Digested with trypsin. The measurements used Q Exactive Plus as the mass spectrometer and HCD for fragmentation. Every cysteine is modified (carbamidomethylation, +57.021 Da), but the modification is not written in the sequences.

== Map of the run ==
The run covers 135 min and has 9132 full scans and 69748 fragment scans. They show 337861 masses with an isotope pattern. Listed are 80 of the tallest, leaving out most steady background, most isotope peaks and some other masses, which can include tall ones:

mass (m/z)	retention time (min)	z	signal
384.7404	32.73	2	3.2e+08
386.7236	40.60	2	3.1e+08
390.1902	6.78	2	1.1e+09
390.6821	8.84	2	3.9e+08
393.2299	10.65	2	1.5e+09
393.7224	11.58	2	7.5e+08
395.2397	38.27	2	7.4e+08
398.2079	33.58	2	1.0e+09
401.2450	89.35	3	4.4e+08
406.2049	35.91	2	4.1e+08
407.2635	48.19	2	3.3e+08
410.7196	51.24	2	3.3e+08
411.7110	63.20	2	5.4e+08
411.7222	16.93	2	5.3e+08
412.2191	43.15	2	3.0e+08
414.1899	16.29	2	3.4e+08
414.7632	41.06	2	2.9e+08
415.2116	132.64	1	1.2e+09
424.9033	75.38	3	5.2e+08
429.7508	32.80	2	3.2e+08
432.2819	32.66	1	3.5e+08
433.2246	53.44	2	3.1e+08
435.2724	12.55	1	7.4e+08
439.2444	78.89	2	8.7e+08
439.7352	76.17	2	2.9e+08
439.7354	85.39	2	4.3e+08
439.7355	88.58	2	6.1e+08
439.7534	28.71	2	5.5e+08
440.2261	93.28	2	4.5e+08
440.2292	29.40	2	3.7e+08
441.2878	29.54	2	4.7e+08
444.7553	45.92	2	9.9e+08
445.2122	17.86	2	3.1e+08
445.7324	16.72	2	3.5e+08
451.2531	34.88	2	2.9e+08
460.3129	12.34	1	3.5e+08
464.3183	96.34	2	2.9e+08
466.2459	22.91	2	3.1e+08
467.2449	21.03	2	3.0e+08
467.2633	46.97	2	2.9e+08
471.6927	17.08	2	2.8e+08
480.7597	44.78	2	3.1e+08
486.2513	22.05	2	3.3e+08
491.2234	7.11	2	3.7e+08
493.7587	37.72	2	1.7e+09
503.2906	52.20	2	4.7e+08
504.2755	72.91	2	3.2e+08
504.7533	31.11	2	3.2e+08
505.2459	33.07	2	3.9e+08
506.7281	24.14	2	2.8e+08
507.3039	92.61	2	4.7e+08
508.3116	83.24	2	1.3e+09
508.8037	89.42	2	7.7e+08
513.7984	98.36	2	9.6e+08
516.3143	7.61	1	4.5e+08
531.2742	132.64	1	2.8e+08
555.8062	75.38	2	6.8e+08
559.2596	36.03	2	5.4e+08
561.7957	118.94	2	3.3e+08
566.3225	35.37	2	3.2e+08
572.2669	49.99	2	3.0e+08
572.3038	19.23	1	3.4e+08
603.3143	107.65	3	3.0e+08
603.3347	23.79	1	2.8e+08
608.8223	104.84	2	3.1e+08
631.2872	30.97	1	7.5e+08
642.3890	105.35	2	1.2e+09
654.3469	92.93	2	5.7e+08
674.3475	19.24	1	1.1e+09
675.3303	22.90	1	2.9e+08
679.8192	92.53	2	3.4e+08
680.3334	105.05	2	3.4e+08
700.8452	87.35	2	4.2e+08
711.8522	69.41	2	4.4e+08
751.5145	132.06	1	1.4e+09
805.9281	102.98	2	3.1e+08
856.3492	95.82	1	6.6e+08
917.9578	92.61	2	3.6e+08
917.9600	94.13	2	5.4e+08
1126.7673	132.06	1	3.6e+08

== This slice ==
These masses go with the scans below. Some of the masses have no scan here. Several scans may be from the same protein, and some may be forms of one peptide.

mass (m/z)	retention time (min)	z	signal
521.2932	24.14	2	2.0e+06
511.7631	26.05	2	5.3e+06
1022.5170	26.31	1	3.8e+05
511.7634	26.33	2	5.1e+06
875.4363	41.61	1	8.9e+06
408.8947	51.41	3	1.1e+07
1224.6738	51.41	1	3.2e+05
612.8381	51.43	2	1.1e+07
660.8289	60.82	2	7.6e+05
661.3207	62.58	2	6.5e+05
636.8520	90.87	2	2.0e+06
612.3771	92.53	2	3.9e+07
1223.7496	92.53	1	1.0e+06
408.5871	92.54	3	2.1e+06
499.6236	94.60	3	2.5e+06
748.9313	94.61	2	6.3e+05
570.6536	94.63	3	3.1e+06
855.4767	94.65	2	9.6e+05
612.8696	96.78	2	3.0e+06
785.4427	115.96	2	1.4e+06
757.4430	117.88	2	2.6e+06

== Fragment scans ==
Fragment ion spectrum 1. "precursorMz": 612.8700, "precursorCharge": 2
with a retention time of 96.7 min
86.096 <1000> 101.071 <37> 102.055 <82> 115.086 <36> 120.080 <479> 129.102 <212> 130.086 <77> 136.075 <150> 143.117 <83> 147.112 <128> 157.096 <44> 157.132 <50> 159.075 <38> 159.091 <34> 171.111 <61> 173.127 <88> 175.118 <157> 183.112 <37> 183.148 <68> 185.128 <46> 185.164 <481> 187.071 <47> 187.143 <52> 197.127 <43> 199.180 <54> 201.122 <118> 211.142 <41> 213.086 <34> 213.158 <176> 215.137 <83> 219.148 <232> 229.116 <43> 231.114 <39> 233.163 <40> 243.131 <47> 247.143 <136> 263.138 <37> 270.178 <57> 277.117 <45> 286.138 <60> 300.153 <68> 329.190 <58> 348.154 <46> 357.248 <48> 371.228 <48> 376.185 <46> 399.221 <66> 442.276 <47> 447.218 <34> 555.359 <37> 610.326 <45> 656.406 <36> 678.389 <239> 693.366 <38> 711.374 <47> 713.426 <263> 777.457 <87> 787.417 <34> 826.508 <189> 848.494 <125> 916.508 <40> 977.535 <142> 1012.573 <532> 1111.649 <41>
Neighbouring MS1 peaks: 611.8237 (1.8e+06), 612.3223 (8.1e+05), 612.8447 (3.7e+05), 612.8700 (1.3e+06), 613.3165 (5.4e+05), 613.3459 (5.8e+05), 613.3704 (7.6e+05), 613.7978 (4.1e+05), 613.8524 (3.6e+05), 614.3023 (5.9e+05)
Leading candidate: IVGQ(+0.98)LGTILGPR, secure, 99%
Ions assigned: 86.096: imm(L/I) | 1012.573: y10 | 185.164: a2 | 713.426: y7 | 129.102: internal-VG-CO | 826.508: y8 | 213.158: b2 | 175.118: y1 | 215.137: internal-TI | 143.117: internal-LG-CO | 300.153: internal-GQ(+0.98)L | 399.221: b4 | 171.111: internal-LG | 286.138: internal-VGQ(+0.98) | 329.190: y3 | 270.178: b3 | 187.143: internal-TI-CO | 371.228: a4 | 187.071: internal-GQ(+0.98) | 442.276: y4 | 243.131: internal-Q(+0.98)L | 157.096: internal-VG | 197.127: internal-TI-H2O | 1111.649: y11 | 159.075: internal-GT | 555.359: y5 | 656.406: y6

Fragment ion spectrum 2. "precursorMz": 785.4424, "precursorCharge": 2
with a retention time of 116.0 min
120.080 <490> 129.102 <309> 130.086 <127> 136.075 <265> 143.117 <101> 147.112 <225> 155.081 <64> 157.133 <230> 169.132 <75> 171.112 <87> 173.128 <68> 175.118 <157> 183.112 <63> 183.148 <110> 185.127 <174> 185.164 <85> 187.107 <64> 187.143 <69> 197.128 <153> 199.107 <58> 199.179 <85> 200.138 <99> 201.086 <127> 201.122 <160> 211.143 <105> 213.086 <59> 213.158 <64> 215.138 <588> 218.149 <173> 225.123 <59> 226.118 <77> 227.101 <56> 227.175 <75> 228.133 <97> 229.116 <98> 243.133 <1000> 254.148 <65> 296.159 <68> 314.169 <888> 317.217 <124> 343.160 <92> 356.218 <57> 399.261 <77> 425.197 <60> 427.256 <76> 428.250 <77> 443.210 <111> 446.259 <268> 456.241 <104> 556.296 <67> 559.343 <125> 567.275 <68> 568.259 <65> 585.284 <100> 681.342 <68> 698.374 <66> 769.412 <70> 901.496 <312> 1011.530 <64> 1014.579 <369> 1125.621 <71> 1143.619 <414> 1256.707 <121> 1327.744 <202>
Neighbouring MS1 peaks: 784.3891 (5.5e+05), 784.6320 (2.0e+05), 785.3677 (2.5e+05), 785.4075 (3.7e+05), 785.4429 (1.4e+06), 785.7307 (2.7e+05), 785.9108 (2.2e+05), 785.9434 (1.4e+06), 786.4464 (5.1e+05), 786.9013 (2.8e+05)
Leading candidate: IEALELDNLIEVAK, secure, 99%
Ions assigned: 243.133: b2 | 314.169: b3 | 215.138: a2 | 1143.619: y10 | 1014.579: y9 | 901.496: y8 | 129.102: y1-H2O | 446.259: y4 | 157.133: internal-AL-CO | 147.112: y1 | 1327.744: y12 | 185.127: internal-AL | 218.149: y2 | 201.122: y2-NH3 | 201.086: internal-EA | 130.086: y1-NH3 | 559.343: y5 | 317.217: y3 | 1256.707: y11 | 443.210: internal-EALE | 456.241: internal-LDNL | 143.117: internal-VA-CO | 200.138: y2-H2O | 229.116: internal-LD | 228.133: internal-NL | 343.160: internal-LDN | 171.112: internal-VA | 199.179: internal-LI-CO | 428.250: y4-H2O | 399.261: a4 | 427.256: b4 | 227.175: internal-LI | 1125.621: y10-H2O | 296.159: b3-H2O | 556.296: b5 | 1011.530: b9 | 225.123: b2-H2O | 356.218: internal-LEL

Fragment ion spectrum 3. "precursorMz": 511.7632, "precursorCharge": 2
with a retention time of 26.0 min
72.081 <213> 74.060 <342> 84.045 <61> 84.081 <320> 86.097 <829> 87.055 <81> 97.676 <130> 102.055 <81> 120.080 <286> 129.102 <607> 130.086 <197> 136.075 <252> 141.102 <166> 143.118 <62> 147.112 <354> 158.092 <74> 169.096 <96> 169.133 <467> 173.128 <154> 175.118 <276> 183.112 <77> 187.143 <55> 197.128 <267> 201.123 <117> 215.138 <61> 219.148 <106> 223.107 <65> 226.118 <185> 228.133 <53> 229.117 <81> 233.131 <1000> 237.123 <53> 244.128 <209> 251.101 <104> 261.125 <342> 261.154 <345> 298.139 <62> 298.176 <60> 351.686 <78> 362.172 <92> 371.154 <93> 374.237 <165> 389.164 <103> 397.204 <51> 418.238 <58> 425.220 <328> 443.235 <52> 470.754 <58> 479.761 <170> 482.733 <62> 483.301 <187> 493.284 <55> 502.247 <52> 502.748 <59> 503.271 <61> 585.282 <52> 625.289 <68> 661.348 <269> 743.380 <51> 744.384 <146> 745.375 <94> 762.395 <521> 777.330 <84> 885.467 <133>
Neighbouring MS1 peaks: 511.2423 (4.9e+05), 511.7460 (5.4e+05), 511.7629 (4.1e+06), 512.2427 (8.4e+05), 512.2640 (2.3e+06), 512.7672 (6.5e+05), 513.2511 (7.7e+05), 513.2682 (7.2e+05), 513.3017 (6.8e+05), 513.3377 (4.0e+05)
Leading candidate: M(+15.99)LTGTEINK, secure, 99%
Ions assigned: 233.131: a2 | 86.097: imm(L/I) | 129.102: y1-H2O | 762.395: y7 | 147.112: y1 | 261.154: y2 | 74.060: imm(T) | 261.125: b2 | 84.081: imm(K-NH3) | 661.348: y6 | 197.128: b2-CH4SO | 244.128: y2-NH3 | 130.086: y1-NH3 | 479.761: precursor-CH4SO++ | 374.237: y3 | 744.384: y7-H2O | 389.164: internal-TGTE | 745.375: y7-NH3 | 362.172: b3 | 102.055: imm(E) | 87.055: imm(N) | 84.045: imm(E-H2O) | 215.138: internal-LT | 298.176: b3-CH4SO | 187.143: internal-LT-CO | 228.133: internal-IN | 585.282: b6-CH4SO

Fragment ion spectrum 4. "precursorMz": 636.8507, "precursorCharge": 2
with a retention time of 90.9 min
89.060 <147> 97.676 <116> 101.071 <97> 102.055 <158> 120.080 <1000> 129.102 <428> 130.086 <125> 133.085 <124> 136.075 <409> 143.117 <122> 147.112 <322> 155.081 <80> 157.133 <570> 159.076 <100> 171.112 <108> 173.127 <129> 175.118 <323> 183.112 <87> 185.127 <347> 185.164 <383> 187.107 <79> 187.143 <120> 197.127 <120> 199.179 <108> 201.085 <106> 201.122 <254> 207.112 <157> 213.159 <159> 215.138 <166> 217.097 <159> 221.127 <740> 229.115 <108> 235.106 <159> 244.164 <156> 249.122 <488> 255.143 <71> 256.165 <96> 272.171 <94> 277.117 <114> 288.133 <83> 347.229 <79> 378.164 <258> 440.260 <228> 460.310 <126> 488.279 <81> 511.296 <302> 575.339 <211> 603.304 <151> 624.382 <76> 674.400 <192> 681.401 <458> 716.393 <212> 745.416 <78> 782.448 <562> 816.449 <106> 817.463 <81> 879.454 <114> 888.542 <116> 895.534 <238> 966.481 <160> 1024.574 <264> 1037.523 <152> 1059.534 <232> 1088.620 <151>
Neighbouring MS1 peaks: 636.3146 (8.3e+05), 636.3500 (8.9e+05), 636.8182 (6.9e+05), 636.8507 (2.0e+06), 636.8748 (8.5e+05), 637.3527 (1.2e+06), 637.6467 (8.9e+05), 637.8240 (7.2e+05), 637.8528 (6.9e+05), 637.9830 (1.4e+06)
Leading candidate: TFELTGIAPAPR, secure, 99%
Ions assigned: 120.080: imm(F) | 221.127: a2 | 782.448: y8 | 249.122: b2 | 681.401: y7 | 175.118: y1 | 511.296: y5 | 1024.574: y10 | 378.164: b3 | 895.534: y9 | 440.260: y4 | 102.055: imm(E) | 272.171: y2 | 624.382: y6 | 255.143: y2-NH3

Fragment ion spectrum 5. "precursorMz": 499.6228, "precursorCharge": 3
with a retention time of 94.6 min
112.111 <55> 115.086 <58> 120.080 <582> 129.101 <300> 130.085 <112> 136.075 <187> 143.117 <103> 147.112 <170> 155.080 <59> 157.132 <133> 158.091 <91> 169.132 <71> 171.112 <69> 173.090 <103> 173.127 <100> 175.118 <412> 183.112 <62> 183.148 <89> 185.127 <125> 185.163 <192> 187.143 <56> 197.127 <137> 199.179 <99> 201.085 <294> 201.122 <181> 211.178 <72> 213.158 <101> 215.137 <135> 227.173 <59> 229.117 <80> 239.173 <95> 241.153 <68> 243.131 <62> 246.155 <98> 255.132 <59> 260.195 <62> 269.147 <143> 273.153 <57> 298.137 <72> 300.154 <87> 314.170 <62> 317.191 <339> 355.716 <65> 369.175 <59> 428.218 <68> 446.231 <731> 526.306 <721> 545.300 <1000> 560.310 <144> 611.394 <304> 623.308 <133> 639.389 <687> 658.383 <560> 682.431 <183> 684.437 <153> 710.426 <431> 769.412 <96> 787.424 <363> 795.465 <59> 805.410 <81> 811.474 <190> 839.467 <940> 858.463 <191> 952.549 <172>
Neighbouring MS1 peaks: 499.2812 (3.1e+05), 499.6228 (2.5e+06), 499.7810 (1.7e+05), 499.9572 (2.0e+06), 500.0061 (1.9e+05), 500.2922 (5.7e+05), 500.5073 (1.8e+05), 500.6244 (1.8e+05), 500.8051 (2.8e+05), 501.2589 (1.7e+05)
Leading candidate: RLAGAGLAELVEAAR, secure, 99%
Ions assigned: 545.300: y5 | 839.467: b9 | 446.231: y4 | 526.306: b6 | 639.389: b7 | 658.383: y6 | 710.426: b8 | 175.118: y1 | 787.424: y7 | 317.191: y3 | 611.394: a7 | 201.085: internal-AE | 185.163: internal-LV-CO | 858.463: y8 | 811.474: a9 | 682.431: a8 | 201.122: internal-VE-CO | 952.549: b10 | 215.137: internal-EL-CO | 157.132: internal-LA-CO | 185.127: internal-LA | 173.090: internal-AE-CO | 143.117: internal-GL-CO | 213.158: internal-LV | 246.155: y2 | 769.412: y7-H2O | 158.091: y1-NH3 | 300.154: internal-VEA | 229.117: internal-VE | 171.112: internal-GL | 428.218: y4-H2O | 355.716: b8++ | 243.131: internal-EL | 314.170: internal-LAE | 273.153: y5++

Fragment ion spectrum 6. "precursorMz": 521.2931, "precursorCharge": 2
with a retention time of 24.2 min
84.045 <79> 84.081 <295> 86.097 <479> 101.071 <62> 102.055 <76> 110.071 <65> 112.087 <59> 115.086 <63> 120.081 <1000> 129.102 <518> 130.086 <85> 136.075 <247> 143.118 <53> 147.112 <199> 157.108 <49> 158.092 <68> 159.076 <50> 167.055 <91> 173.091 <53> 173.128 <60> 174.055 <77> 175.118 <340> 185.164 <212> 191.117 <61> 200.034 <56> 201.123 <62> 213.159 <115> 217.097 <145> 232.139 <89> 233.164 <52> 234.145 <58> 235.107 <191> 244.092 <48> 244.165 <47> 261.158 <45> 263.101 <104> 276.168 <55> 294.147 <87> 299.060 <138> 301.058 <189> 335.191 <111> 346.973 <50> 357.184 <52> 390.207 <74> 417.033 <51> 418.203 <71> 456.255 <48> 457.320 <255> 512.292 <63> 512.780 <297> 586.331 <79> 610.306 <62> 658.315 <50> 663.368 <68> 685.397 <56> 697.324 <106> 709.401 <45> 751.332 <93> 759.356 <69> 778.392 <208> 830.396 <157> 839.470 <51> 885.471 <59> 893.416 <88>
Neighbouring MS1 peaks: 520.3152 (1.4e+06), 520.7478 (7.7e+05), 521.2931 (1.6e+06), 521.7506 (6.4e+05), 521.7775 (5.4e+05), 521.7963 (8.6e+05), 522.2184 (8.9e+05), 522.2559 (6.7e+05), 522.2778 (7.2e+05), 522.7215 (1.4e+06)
Leading candidate: RAEVPGVSAR, favoured, 80%
Ions assigned: 175.118: y1 | 512.780: precursor-NH3++ | 586.331: y6 | 84.045: imm(E-H2O) | 102.055: imm(E) | 390.207: b8-NH3++ | 158.092: y1-NH3 | 512.292: precursor-H2O++ | 885.471: y9 | 112.087: imm(R-NH3) | 685.397: y7 | 357.184: b3 | 157.108: y1-H2O | 456.255: b4 | 709.401: b7

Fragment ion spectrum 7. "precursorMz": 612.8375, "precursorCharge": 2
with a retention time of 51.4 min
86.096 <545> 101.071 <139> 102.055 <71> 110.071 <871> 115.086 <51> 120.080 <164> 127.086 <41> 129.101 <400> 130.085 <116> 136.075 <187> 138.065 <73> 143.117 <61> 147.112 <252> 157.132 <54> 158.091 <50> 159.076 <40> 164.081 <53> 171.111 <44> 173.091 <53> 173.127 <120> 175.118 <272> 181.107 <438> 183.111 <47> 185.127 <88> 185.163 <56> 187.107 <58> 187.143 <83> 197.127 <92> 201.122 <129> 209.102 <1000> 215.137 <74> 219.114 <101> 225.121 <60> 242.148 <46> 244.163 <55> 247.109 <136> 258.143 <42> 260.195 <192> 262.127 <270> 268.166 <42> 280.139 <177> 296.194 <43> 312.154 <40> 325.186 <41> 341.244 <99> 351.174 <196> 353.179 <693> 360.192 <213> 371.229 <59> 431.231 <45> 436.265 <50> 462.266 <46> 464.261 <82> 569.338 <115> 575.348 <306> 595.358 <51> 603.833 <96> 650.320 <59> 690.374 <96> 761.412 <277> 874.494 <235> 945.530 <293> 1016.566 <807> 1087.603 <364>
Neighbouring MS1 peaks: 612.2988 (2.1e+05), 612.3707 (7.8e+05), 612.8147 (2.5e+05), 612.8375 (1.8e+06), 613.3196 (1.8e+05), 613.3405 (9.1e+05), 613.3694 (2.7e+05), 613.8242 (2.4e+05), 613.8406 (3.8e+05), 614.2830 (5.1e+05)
Leading candidate: HAAAIADITVSR, secure, 99%
Ions assigned: 209.102: b2 | 110.071: imm(H) | 1016.566: y10 | 86.096: imm(L/I) | 181.107: a2 | 1087.603: y11 | 575.348: y5 | 945.530: y9 | 761.412: y7 | 175.118: y1 | 262.127: b3-H2O | 874.494: y8 | 351.174: b4 | 280.139: b3 | 201.122: internal-TV | 173.127: internal-TV-CO | 690.374: y6 | 603.833: precursor-H2O++ | 197.127: internal-IT-H2O | 185.127: internal-AI | 187.143: internal-IT-CO | 464.261: b5 | 215.137: internal-IT | 650.320: b7 | 187.107: internal-VS | 157.132: internal-AI-CO | 158.091: y1-NH3 | 436.265: a5 | 183.111: internal-TV-H2O | 462.266: y4

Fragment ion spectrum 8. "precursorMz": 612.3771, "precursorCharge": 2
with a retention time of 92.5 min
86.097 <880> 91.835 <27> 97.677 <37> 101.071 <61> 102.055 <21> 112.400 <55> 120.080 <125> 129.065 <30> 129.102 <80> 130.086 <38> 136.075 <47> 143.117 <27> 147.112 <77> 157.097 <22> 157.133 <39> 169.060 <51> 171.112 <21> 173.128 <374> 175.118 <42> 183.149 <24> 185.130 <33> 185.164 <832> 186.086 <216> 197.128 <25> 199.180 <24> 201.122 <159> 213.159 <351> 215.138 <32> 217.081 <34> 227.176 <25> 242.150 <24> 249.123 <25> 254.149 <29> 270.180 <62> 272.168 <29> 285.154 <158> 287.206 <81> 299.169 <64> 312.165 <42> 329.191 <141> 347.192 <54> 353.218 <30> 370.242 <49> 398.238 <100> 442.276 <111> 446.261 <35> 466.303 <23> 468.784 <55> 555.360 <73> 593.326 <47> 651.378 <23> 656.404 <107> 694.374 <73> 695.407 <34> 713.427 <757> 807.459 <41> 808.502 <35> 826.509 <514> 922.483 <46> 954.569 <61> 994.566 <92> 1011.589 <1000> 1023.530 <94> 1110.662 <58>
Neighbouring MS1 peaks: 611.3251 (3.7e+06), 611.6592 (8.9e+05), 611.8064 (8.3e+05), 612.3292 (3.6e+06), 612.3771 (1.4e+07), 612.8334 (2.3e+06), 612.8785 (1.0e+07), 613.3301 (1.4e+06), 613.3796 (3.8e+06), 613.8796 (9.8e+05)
Against scan 1, the neutral mass is about 0.99 Da lighter. Recurring here: scan 1's b3, y1, y3, y4, y5, y6, y7 and y8. Moved by the same mass: scan 1's b4 to 398.238, y10 to 1011.589, y11 to 1110.662.
Leading candidate: IVGQLGTILGPR, secure, 99%
Ions assigned: 1011.589: y10 | 86.097: imm(L/I) | 185.164: a2 | 713.427: y7 | 826.509: y8 | 213.159: b2 | 186.086: internal-GQ | 285.154: internal-VGQ | 329.191: y3 | 442.276: y4 | 656.404: y6 | 398.238: b4 | 994.566: y10-NH3 | 129.102: internal-VG-CO | 555.360: y5 | 299.169: internal-GQL | 270.180: b3 | 101.071: imm(Q) | 954.569: y9 | 1110.662: y11 | 468.784: y9-H2O++ | 370.242: a4 | 175.118: y1 | 312.165: y3-NH3 | 808.502: y8-H2O | 215.138: internal-TI | 272.168: y2 | 143.117: internal-LG-CO | 197.128: internal-TI-H2O | 227.176: internal-IL | 242.150: internal-QL | 199.180: internal-IL-CO | 651.378: b7-H2O | 157.097: internal-VG | 171.112: internal-LG

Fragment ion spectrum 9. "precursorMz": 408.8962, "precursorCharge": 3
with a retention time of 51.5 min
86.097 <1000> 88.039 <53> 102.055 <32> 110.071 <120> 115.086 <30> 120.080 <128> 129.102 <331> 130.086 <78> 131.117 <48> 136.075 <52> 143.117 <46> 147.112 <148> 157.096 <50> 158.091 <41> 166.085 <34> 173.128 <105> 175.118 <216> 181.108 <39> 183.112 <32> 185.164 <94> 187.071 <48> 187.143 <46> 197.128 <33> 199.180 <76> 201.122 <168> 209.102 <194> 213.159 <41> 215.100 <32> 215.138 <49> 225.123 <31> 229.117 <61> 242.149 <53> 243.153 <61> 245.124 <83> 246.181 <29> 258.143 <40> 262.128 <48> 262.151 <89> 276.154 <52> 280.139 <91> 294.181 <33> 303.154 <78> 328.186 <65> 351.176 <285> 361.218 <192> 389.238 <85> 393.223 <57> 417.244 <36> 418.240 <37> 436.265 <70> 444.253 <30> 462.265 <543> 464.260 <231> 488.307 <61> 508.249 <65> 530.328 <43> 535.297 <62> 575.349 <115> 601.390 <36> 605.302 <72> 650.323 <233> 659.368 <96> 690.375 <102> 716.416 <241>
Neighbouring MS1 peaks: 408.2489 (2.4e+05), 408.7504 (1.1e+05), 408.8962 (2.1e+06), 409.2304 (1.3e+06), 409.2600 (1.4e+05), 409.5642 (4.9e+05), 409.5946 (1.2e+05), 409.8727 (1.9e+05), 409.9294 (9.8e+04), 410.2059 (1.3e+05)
Same neutral mass as scan 7, in a different charge state and at about the same time. Recurring here: that scan's b3, b4, b5, b7, y1, y4, y5 and y6.
Leading candidate: HAAAIADITVSR, secure, 99%
Ions assigned: 86.097: imm(L/I) | 462.265: y4 | 351.176: b4 | 650.323: b7 | 464.260: b5 | 175.118: y1 | 209.102: b2 | 361.218: y3 | 201.122: internal-TV | 110.071: imm(H) | 575.349: y5 | 173.128: internal-TV-CO | 690.375: y6 | 280.139: b3 | 262.151: y2 | 245.124: y2-NH3 | 436.265: a5 | 535.297: b6 | 229.117: internal-DI | 88.039: imm(D) | 215.138: internal-IT | 262.128: b3-H2O | 187.071: internal-AD | 187.143: internal-IT-CO | 158.091: y1-NH3 | 181.108: a2 | 197.128: internal-IT-H2O | 183.112: internal-TV-H2O | 444.253: y4-H2O

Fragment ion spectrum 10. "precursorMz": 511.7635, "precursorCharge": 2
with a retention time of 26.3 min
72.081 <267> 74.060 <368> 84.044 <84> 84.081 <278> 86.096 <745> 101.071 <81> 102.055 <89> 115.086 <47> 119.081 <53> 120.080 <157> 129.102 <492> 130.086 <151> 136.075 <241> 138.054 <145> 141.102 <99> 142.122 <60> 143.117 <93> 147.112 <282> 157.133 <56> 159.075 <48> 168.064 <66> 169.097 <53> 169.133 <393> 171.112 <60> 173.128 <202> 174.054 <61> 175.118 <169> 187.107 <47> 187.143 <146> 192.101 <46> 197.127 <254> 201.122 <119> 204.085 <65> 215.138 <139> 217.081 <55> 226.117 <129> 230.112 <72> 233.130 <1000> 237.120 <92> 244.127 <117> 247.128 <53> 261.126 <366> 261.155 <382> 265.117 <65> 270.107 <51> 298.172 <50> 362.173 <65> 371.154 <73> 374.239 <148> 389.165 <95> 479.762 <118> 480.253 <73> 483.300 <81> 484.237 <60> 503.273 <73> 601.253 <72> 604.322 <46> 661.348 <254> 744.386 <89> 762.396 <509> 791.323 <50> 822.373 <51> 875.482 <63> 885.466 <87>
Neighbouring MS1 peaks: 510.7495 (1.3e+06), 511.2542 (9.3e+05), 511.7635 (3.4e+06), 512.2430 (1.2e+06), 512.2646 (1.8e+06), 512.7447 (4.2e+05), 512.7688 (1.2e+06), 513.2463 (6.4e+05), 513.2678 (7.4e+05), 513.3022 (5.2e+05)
Same precursor as scan 3 and at about the same time. Recurring here: scan 3's b2, b3, y1, y2, y3, y6 and y7.
Leading candidate: M(+15.99)LTGTEINK, secure, 99%
Ions assigned: 233.130: a2 | 86.096: imm(L/I) | 762.396: y7 | 129.102: y1-H2O | 261.155: y2 | 74.060: imm(T) | 261.126: b2 | 147.112: y1 | 84.081: imm(K-NH3) | 197.127: b2-CH4SO | 661.348: y6 | 130.086: y1-NH3 | 374.239: y3 | 187.143: internal-LT-CO | 215.138: internal-LT | 479.762: precursor-CH4SO++ | 244.127: y2-NH3 | 389.165: internal-TGTE | 102.055: imm(E) | 744.386: y7-H2O | 84.044: imm(E-H2O) | 362.173: b3 | 875.482: y8 | 159.075: internal-TG | 604.322: y5

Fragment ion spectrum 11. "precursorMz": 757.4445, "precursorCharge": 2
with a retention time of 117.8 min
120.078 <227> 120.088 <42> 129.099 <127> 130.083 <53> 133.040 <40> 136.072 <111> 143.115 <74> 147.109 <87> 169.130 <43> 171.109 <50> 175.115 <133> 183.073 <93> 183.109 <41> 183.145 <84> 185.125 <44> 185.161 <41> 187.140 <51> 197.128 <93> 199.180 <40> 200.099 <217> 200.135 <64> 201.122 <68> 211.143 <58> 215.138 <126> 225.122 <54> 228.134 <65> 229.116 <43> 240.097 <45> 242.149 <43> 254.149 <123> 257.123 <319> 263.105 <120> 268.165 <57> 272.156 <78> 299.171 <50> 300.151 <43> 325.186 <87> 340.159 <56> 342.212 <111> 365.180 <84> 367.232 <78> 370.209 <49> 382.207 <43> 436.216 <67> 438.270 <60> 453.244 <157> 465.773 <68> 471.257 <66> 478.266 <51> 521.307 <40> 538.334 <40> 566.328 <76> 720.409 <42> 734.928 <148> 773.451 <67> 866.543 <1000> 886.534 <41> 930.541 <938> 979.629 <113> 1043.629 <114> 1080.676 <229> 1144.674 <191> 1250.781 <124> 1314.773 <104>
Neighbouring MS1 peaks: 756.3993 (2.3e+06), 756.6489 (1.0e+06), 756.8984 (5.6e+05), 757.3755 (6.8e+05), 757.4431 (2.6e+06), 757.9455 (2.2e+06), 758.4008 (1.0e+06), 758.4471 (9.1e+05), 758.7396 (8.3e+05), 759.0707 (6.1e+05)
Leading candidate: AQGLTIPILM(+15.99)LTAR, probable, 90%
Ions assigned: 866.543: y8-CH4SO | 930.541: y8 | 257.123: b3 | 1080.676: y10-CH4SO | 200.099: b2 | 1144.674: y10 | 453.244: b5-H2O | 1250.781: y12-CH4SO | 1043.629: y9 | 979.629: y9-CH4SO | 342.212: a4 | 1314.773: y12 | 566.328: b6-H2O | 465.773: y8++ | 471.257: b5 | 299.171: internal-QGL | 370.209: b4 | 240.097: b3-NH3 | 720.409: y6

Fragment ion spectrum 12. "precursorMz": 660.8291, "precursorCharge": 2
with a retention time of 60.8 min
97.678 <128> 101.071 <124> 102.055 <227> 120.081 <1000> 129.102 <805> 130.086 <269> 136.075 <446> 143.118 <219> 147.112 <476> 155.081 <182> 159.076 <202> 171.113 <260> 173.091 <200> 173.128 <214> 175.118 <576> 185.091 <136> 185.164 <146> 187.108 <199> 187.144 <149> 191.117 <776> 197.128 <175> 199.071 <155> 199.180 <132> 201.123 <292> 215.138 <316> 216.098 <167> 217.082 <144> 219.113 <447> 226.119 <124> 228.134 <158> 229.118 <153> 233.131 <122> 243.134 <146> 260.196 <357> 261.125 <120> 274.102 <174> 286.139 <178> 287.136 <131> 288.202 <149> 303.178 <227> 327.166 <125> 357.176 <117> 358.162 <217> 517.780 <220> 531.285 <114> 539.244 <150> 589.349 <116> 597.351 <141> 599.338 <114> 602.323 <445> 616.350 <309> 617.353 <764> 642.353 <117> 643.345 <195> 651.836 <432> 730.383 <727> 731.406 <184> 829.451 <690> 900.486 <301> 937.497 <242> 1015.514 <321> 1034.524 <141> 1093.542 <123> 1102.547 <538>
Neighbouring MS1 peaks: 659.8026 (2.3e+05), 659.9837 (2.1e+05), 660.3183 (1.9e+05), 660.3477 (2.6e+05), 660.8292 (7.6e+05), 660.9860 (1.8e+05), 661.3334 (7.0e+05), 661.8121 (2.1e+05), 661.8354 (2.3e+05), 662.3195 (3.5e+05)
Leading candidate: AFSDAVQAENLR, secure, 99%
Ions assigned: 120.081: imm(F) | 191.117: a2 | 730.383: y6 | 829.451: y7 | 175.118: y1 | 1102.547: y10 | 219.113: b2 | 602.323: y5 | 1015.514: y9 | 900.486: y8 | 102.055: imm(E) | 286.139: internal-DAV | 274.102: internal-SDA | 288.202: y2 | 101.071: imm(Q) | 357.176: internal-ENL | 531.285: y4

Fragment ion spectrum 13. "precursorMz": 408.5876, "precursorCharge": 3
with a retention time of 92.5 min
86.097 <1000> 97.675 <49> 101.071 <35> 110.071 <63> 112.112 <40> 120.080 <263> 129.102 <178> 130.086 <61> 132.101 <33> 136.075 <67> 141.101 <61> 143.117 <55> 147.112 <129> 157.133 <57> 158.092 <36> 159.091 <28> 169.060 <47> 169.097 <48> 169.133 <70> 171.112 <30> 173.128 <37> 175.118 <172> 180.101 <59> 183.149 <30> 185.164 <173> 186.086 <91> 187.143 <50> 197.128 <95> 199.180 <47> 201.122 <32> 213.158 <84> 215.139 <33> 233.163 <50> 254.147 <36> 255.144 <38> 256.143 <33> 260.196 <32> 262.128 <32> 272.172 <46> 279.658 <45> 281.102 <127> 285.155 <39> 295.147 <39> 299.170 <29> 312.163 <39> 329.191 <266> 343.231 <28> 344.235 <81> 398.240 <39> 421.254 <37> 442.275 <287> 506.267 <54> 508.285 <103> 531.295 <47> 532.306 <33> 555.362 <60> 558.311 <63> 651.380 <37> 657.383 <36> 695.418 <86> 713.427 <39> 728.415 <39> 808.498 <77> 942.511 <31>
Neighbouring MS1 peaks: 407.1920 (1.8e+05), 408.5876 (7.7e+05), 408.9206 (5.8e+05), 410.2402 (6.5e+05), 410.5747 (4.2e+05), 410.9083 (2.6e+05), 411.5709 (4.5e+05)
The same neutral mass as scan 8, at another charge and at about the same time. Shared peaks include that scan's b2, b4, y1, y2, y3, y4, y5 and y7.
Leading candidate: IVGQLGTILGPR, secure, 99%
Ions assigned: 86.097: imm(L/I) | 442.275: y4 | 329.191: y3 | 185.164: a2 | 175.118: y1 | 197.128: internal-TI-H2O | 186.086: internal-GQ | 695.418: y7-H2O | 213.158: b2 | 808.498: y8-H2O | 555.362: y5 | 143.117: internal-LG-CO | 187.143: internal-TI-CO | 272.172: y2 | 312.163: y3-NH3 | 713.427: y7 | 398.240: b4 | 285.155: internal-VGQ | 255.144: y2-NH3 | 651.380: b7-H2O | 158.092: y1-NH3 | 101.071: imm(Q) | 215.139: internal-TI | 171.112: internal-LG | 299.170: internal-GQL

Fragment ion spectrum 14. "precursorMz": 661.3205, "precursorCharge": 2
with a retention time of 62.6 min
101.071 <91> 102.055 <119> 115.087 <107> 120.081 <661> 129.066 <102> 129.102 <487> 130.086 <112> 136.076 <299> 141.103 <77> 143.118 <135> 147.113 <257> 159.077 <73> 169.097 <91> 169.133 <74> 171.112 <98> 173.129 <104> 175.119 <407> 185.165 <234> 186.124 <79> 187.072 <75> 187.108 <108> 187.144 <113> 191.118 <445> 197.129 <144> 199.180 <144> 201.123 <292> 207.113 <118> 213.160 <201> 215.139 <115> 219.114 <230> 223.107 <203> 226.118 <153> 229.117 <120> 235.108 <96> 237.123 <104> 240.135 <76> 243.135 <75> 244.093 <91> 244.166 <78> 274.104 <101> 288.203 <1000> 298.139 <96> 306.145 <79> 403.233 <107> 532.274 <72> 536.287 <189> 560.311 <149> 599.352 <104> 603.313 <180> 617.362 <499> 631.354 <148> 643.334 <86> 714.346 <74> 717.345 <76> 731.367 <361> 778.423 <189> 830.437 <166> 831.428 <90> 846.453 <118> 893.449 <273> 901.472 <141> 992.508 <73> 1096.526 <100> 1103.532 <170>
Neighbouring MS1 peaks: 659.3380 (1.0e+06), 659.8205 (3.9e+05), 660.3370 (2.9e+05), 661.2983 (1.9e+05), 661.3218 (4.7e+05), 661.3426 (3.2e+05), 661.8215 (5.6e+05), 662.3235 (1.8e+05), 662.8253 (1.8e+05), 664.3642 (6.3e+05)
Against scan 12, this peptide measures about 0.98 Da heavier. Recurring here: that scan's b2, y1 and y2. Moved by the same mass: that scan's y4 to 532.274, y5 to 603.313, y6 to 731.367, y7 to 830.437, y8 to 901.472.
Leading candidate: AFSDAVQAEN(+0.98)LR, secure, 99%
Ions assigned: 288.203: y2 | 120.081: imm(F) | 191.118: a2 | 175.119: y1 | 731.367: y6 | 219.114: b2 | 603.313: y5 | 1103.532: y10 | 830.437: y7 | 901.472: y8 | 102.055: imm(E) | 403.233: y3 | 274.104: internal-SDA | 101.071: imm(Q) | 306.145: b3 | 714.346: y6-NH3 | 532.274: y4

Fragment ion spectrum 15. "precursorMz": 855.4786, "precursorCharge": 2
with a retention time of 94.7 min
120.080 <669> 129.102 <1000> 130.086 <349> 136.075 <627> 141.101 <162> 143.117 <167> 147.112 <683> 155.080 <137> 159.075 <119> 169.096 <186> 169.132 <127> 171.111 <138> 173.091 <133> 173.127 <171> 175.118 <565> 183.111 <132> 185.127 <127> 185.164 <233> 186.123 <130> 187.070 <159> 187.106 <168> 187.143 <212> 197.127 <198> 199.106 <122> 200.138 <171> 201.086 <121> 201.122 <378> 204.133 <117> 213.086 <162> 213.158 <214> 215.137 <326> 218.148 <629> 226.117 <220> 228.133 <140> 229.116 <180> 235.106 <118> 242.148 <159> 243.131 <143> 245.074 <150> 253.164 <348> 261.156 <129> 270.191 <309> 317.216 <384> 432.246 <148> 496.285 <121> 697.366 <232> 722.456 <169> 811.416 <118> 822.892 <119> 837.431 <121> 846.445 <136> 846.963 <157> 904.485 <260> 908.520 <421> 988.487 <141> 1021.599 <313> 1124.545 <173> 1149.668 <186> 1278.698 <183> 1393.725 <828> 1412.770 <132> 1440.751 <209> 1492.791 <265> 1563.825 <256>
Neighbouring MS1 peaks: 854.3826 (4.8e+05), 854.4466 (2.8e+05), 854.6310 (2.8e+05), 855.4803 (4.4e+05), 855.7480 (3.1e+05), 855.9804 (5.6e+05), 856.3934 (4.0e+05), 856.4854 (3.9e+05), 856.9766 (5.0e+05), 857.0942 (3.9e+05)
Leading candidate: LRPEILGEIQDEVAK, uncertain, 55% / LRPEILGEIQEDVAK, uncertain, 45%
The order of two neighbouring residues is in doubt.
Ions assigned under the best match: 129.102: y1-H2O | 1393.725: b12 | 147.112: y1 | 218.148: y2 | 908.520: b8 | 317.216: y3 | 201.122: y2-NH3 | 130.086: y1-NH3 | 253.164: b2-NH3 | 215.137: internal-EI-CO | 1021.599: b9 | 270.191: b2 | 1492.791: b13 | 1563.825: b14 | 697.366: b12++ | 1440.751: y13 | 1149.668: b10 | 229.116: internal-EV | 200.138: y2-H2O | 722.456: b6 | 143.117: internal-LG-CO | 242.148: internal-IQ | 187.070: internal-GE | 846.963: precursor-NH3++ | 245.074: internal-DE | 243.131: internal-EI | 988.487: y9 | 171.111: internal-LG | 496.285: b4 | 159.075: internal-GE-CO

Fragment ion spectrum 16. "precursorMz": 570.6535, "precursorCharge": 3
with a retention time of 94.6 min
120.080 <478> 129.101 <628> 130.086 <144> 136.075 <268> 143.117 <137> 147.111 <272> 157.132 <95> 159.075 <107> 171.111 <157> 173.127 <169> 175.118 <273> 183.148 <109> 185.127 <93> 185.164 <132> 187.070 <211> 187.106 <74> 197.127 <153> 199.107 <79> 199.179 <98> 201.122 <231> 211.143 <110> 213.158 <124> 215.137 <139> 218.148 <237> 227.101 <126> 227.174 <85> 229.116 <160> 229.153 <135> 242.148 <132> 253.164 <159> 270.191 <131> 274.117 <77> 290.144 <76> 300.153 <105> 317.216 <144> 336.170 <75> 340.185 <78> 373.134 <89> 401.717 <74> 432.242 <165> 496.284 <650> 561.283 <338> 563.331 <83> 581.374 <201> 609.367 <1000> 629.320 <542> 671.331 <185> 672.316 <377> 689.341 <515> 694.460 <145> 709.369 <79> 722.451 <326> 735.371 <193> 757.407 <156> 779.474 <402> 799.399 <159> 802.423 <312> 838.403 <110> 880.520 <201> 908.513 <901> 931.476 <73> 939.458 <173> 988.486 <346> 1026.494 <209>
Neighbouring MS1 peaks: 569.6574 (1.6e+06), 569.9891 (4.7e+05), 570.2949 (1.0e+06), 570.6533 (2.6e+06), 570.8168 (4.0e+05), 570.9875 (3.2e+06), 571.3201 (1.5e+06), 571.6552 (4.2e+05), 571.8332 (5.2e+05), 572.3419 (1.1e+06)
Leading candidate: LRPEILGEIQDEVAK, secure, 99%
Ions assigned: 609.367: b5 | 908.513: b8 | 496.284: b4 | 129.101: y1-H2O | 689.341: y6 | 779.474: b7 | 672.316: y6-NH3 | 988.486: y9 | 561.283: y5 | 722.451: b6 | 802.423: y7 | 175.118: b3-H2O++ | 147.111: y1 | 218.148: y2 | 201.122: y2-NH3 | 187.070: internal-GE | 581.374: a5 | 880.520: a8 | 671.331: y6-H2O | 229.116: internal-EV | 253.164: b2-NH3 | 171.111: internal-LG | 694.460: a6 | 317.216: y3 | 130.086: y1-NH3 | 143.117: internal-LG-CO | 242.148: internal-IQ | 270.191: b2 | 227.101: internal-PE | 159.075: internal-GE-CO | 300.153: internal-LGE | 199.179: internal-IL-CO | 373.134: internal-QDE | 227.174: internal-IL | 199.107: internal-PE-CO | 340.185: internal-PEI | 336.170: y6-H2O++ | 401.717: y7++

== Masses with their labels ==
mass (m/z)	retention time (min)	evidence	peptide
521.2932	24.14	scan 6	RAEVPGVSAR (uncertain)
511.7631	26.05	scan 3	M(+15.99)LTGTEINK
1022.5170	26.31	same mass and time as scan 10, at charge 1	M(+15.99)LTGTEINK
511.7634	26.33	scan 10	M(+15.99)LTGTEINK
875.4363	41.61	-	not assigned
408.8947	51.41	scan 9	HAAAIADITVSR
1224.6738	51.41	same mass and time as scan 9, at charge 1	HAAAIADITVSR
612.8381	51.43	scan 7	HAAAIADITVSR
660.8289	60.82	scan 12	AFSDAVQAENLR
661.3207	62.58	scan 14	AFSDAVQAEN(+0.98)LR
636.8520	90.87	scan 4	TFELTGIAPAPR
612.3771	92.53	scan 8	IVGQLGTILGPR
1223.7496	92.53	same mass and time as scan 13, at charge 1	IVGQLGTILGPR
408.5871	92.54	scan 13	IVGQLGTILGPR
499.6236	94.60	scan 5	RLAGAGLAELVEAAR
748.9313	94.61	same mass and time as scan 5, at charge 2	RLAGAGLAELVEAAR
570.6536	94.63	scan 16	LRPEILGEIQDEVAK
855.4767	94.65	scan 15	LRPEILGEIQDEVAK (uncertain)
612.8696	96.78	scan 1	IVGQ(+0.98)LGTILGPR
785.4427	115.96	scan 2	IEALELDNLIEVAK
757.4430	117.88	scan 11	AQGLTIPILM(+15.99)LTAR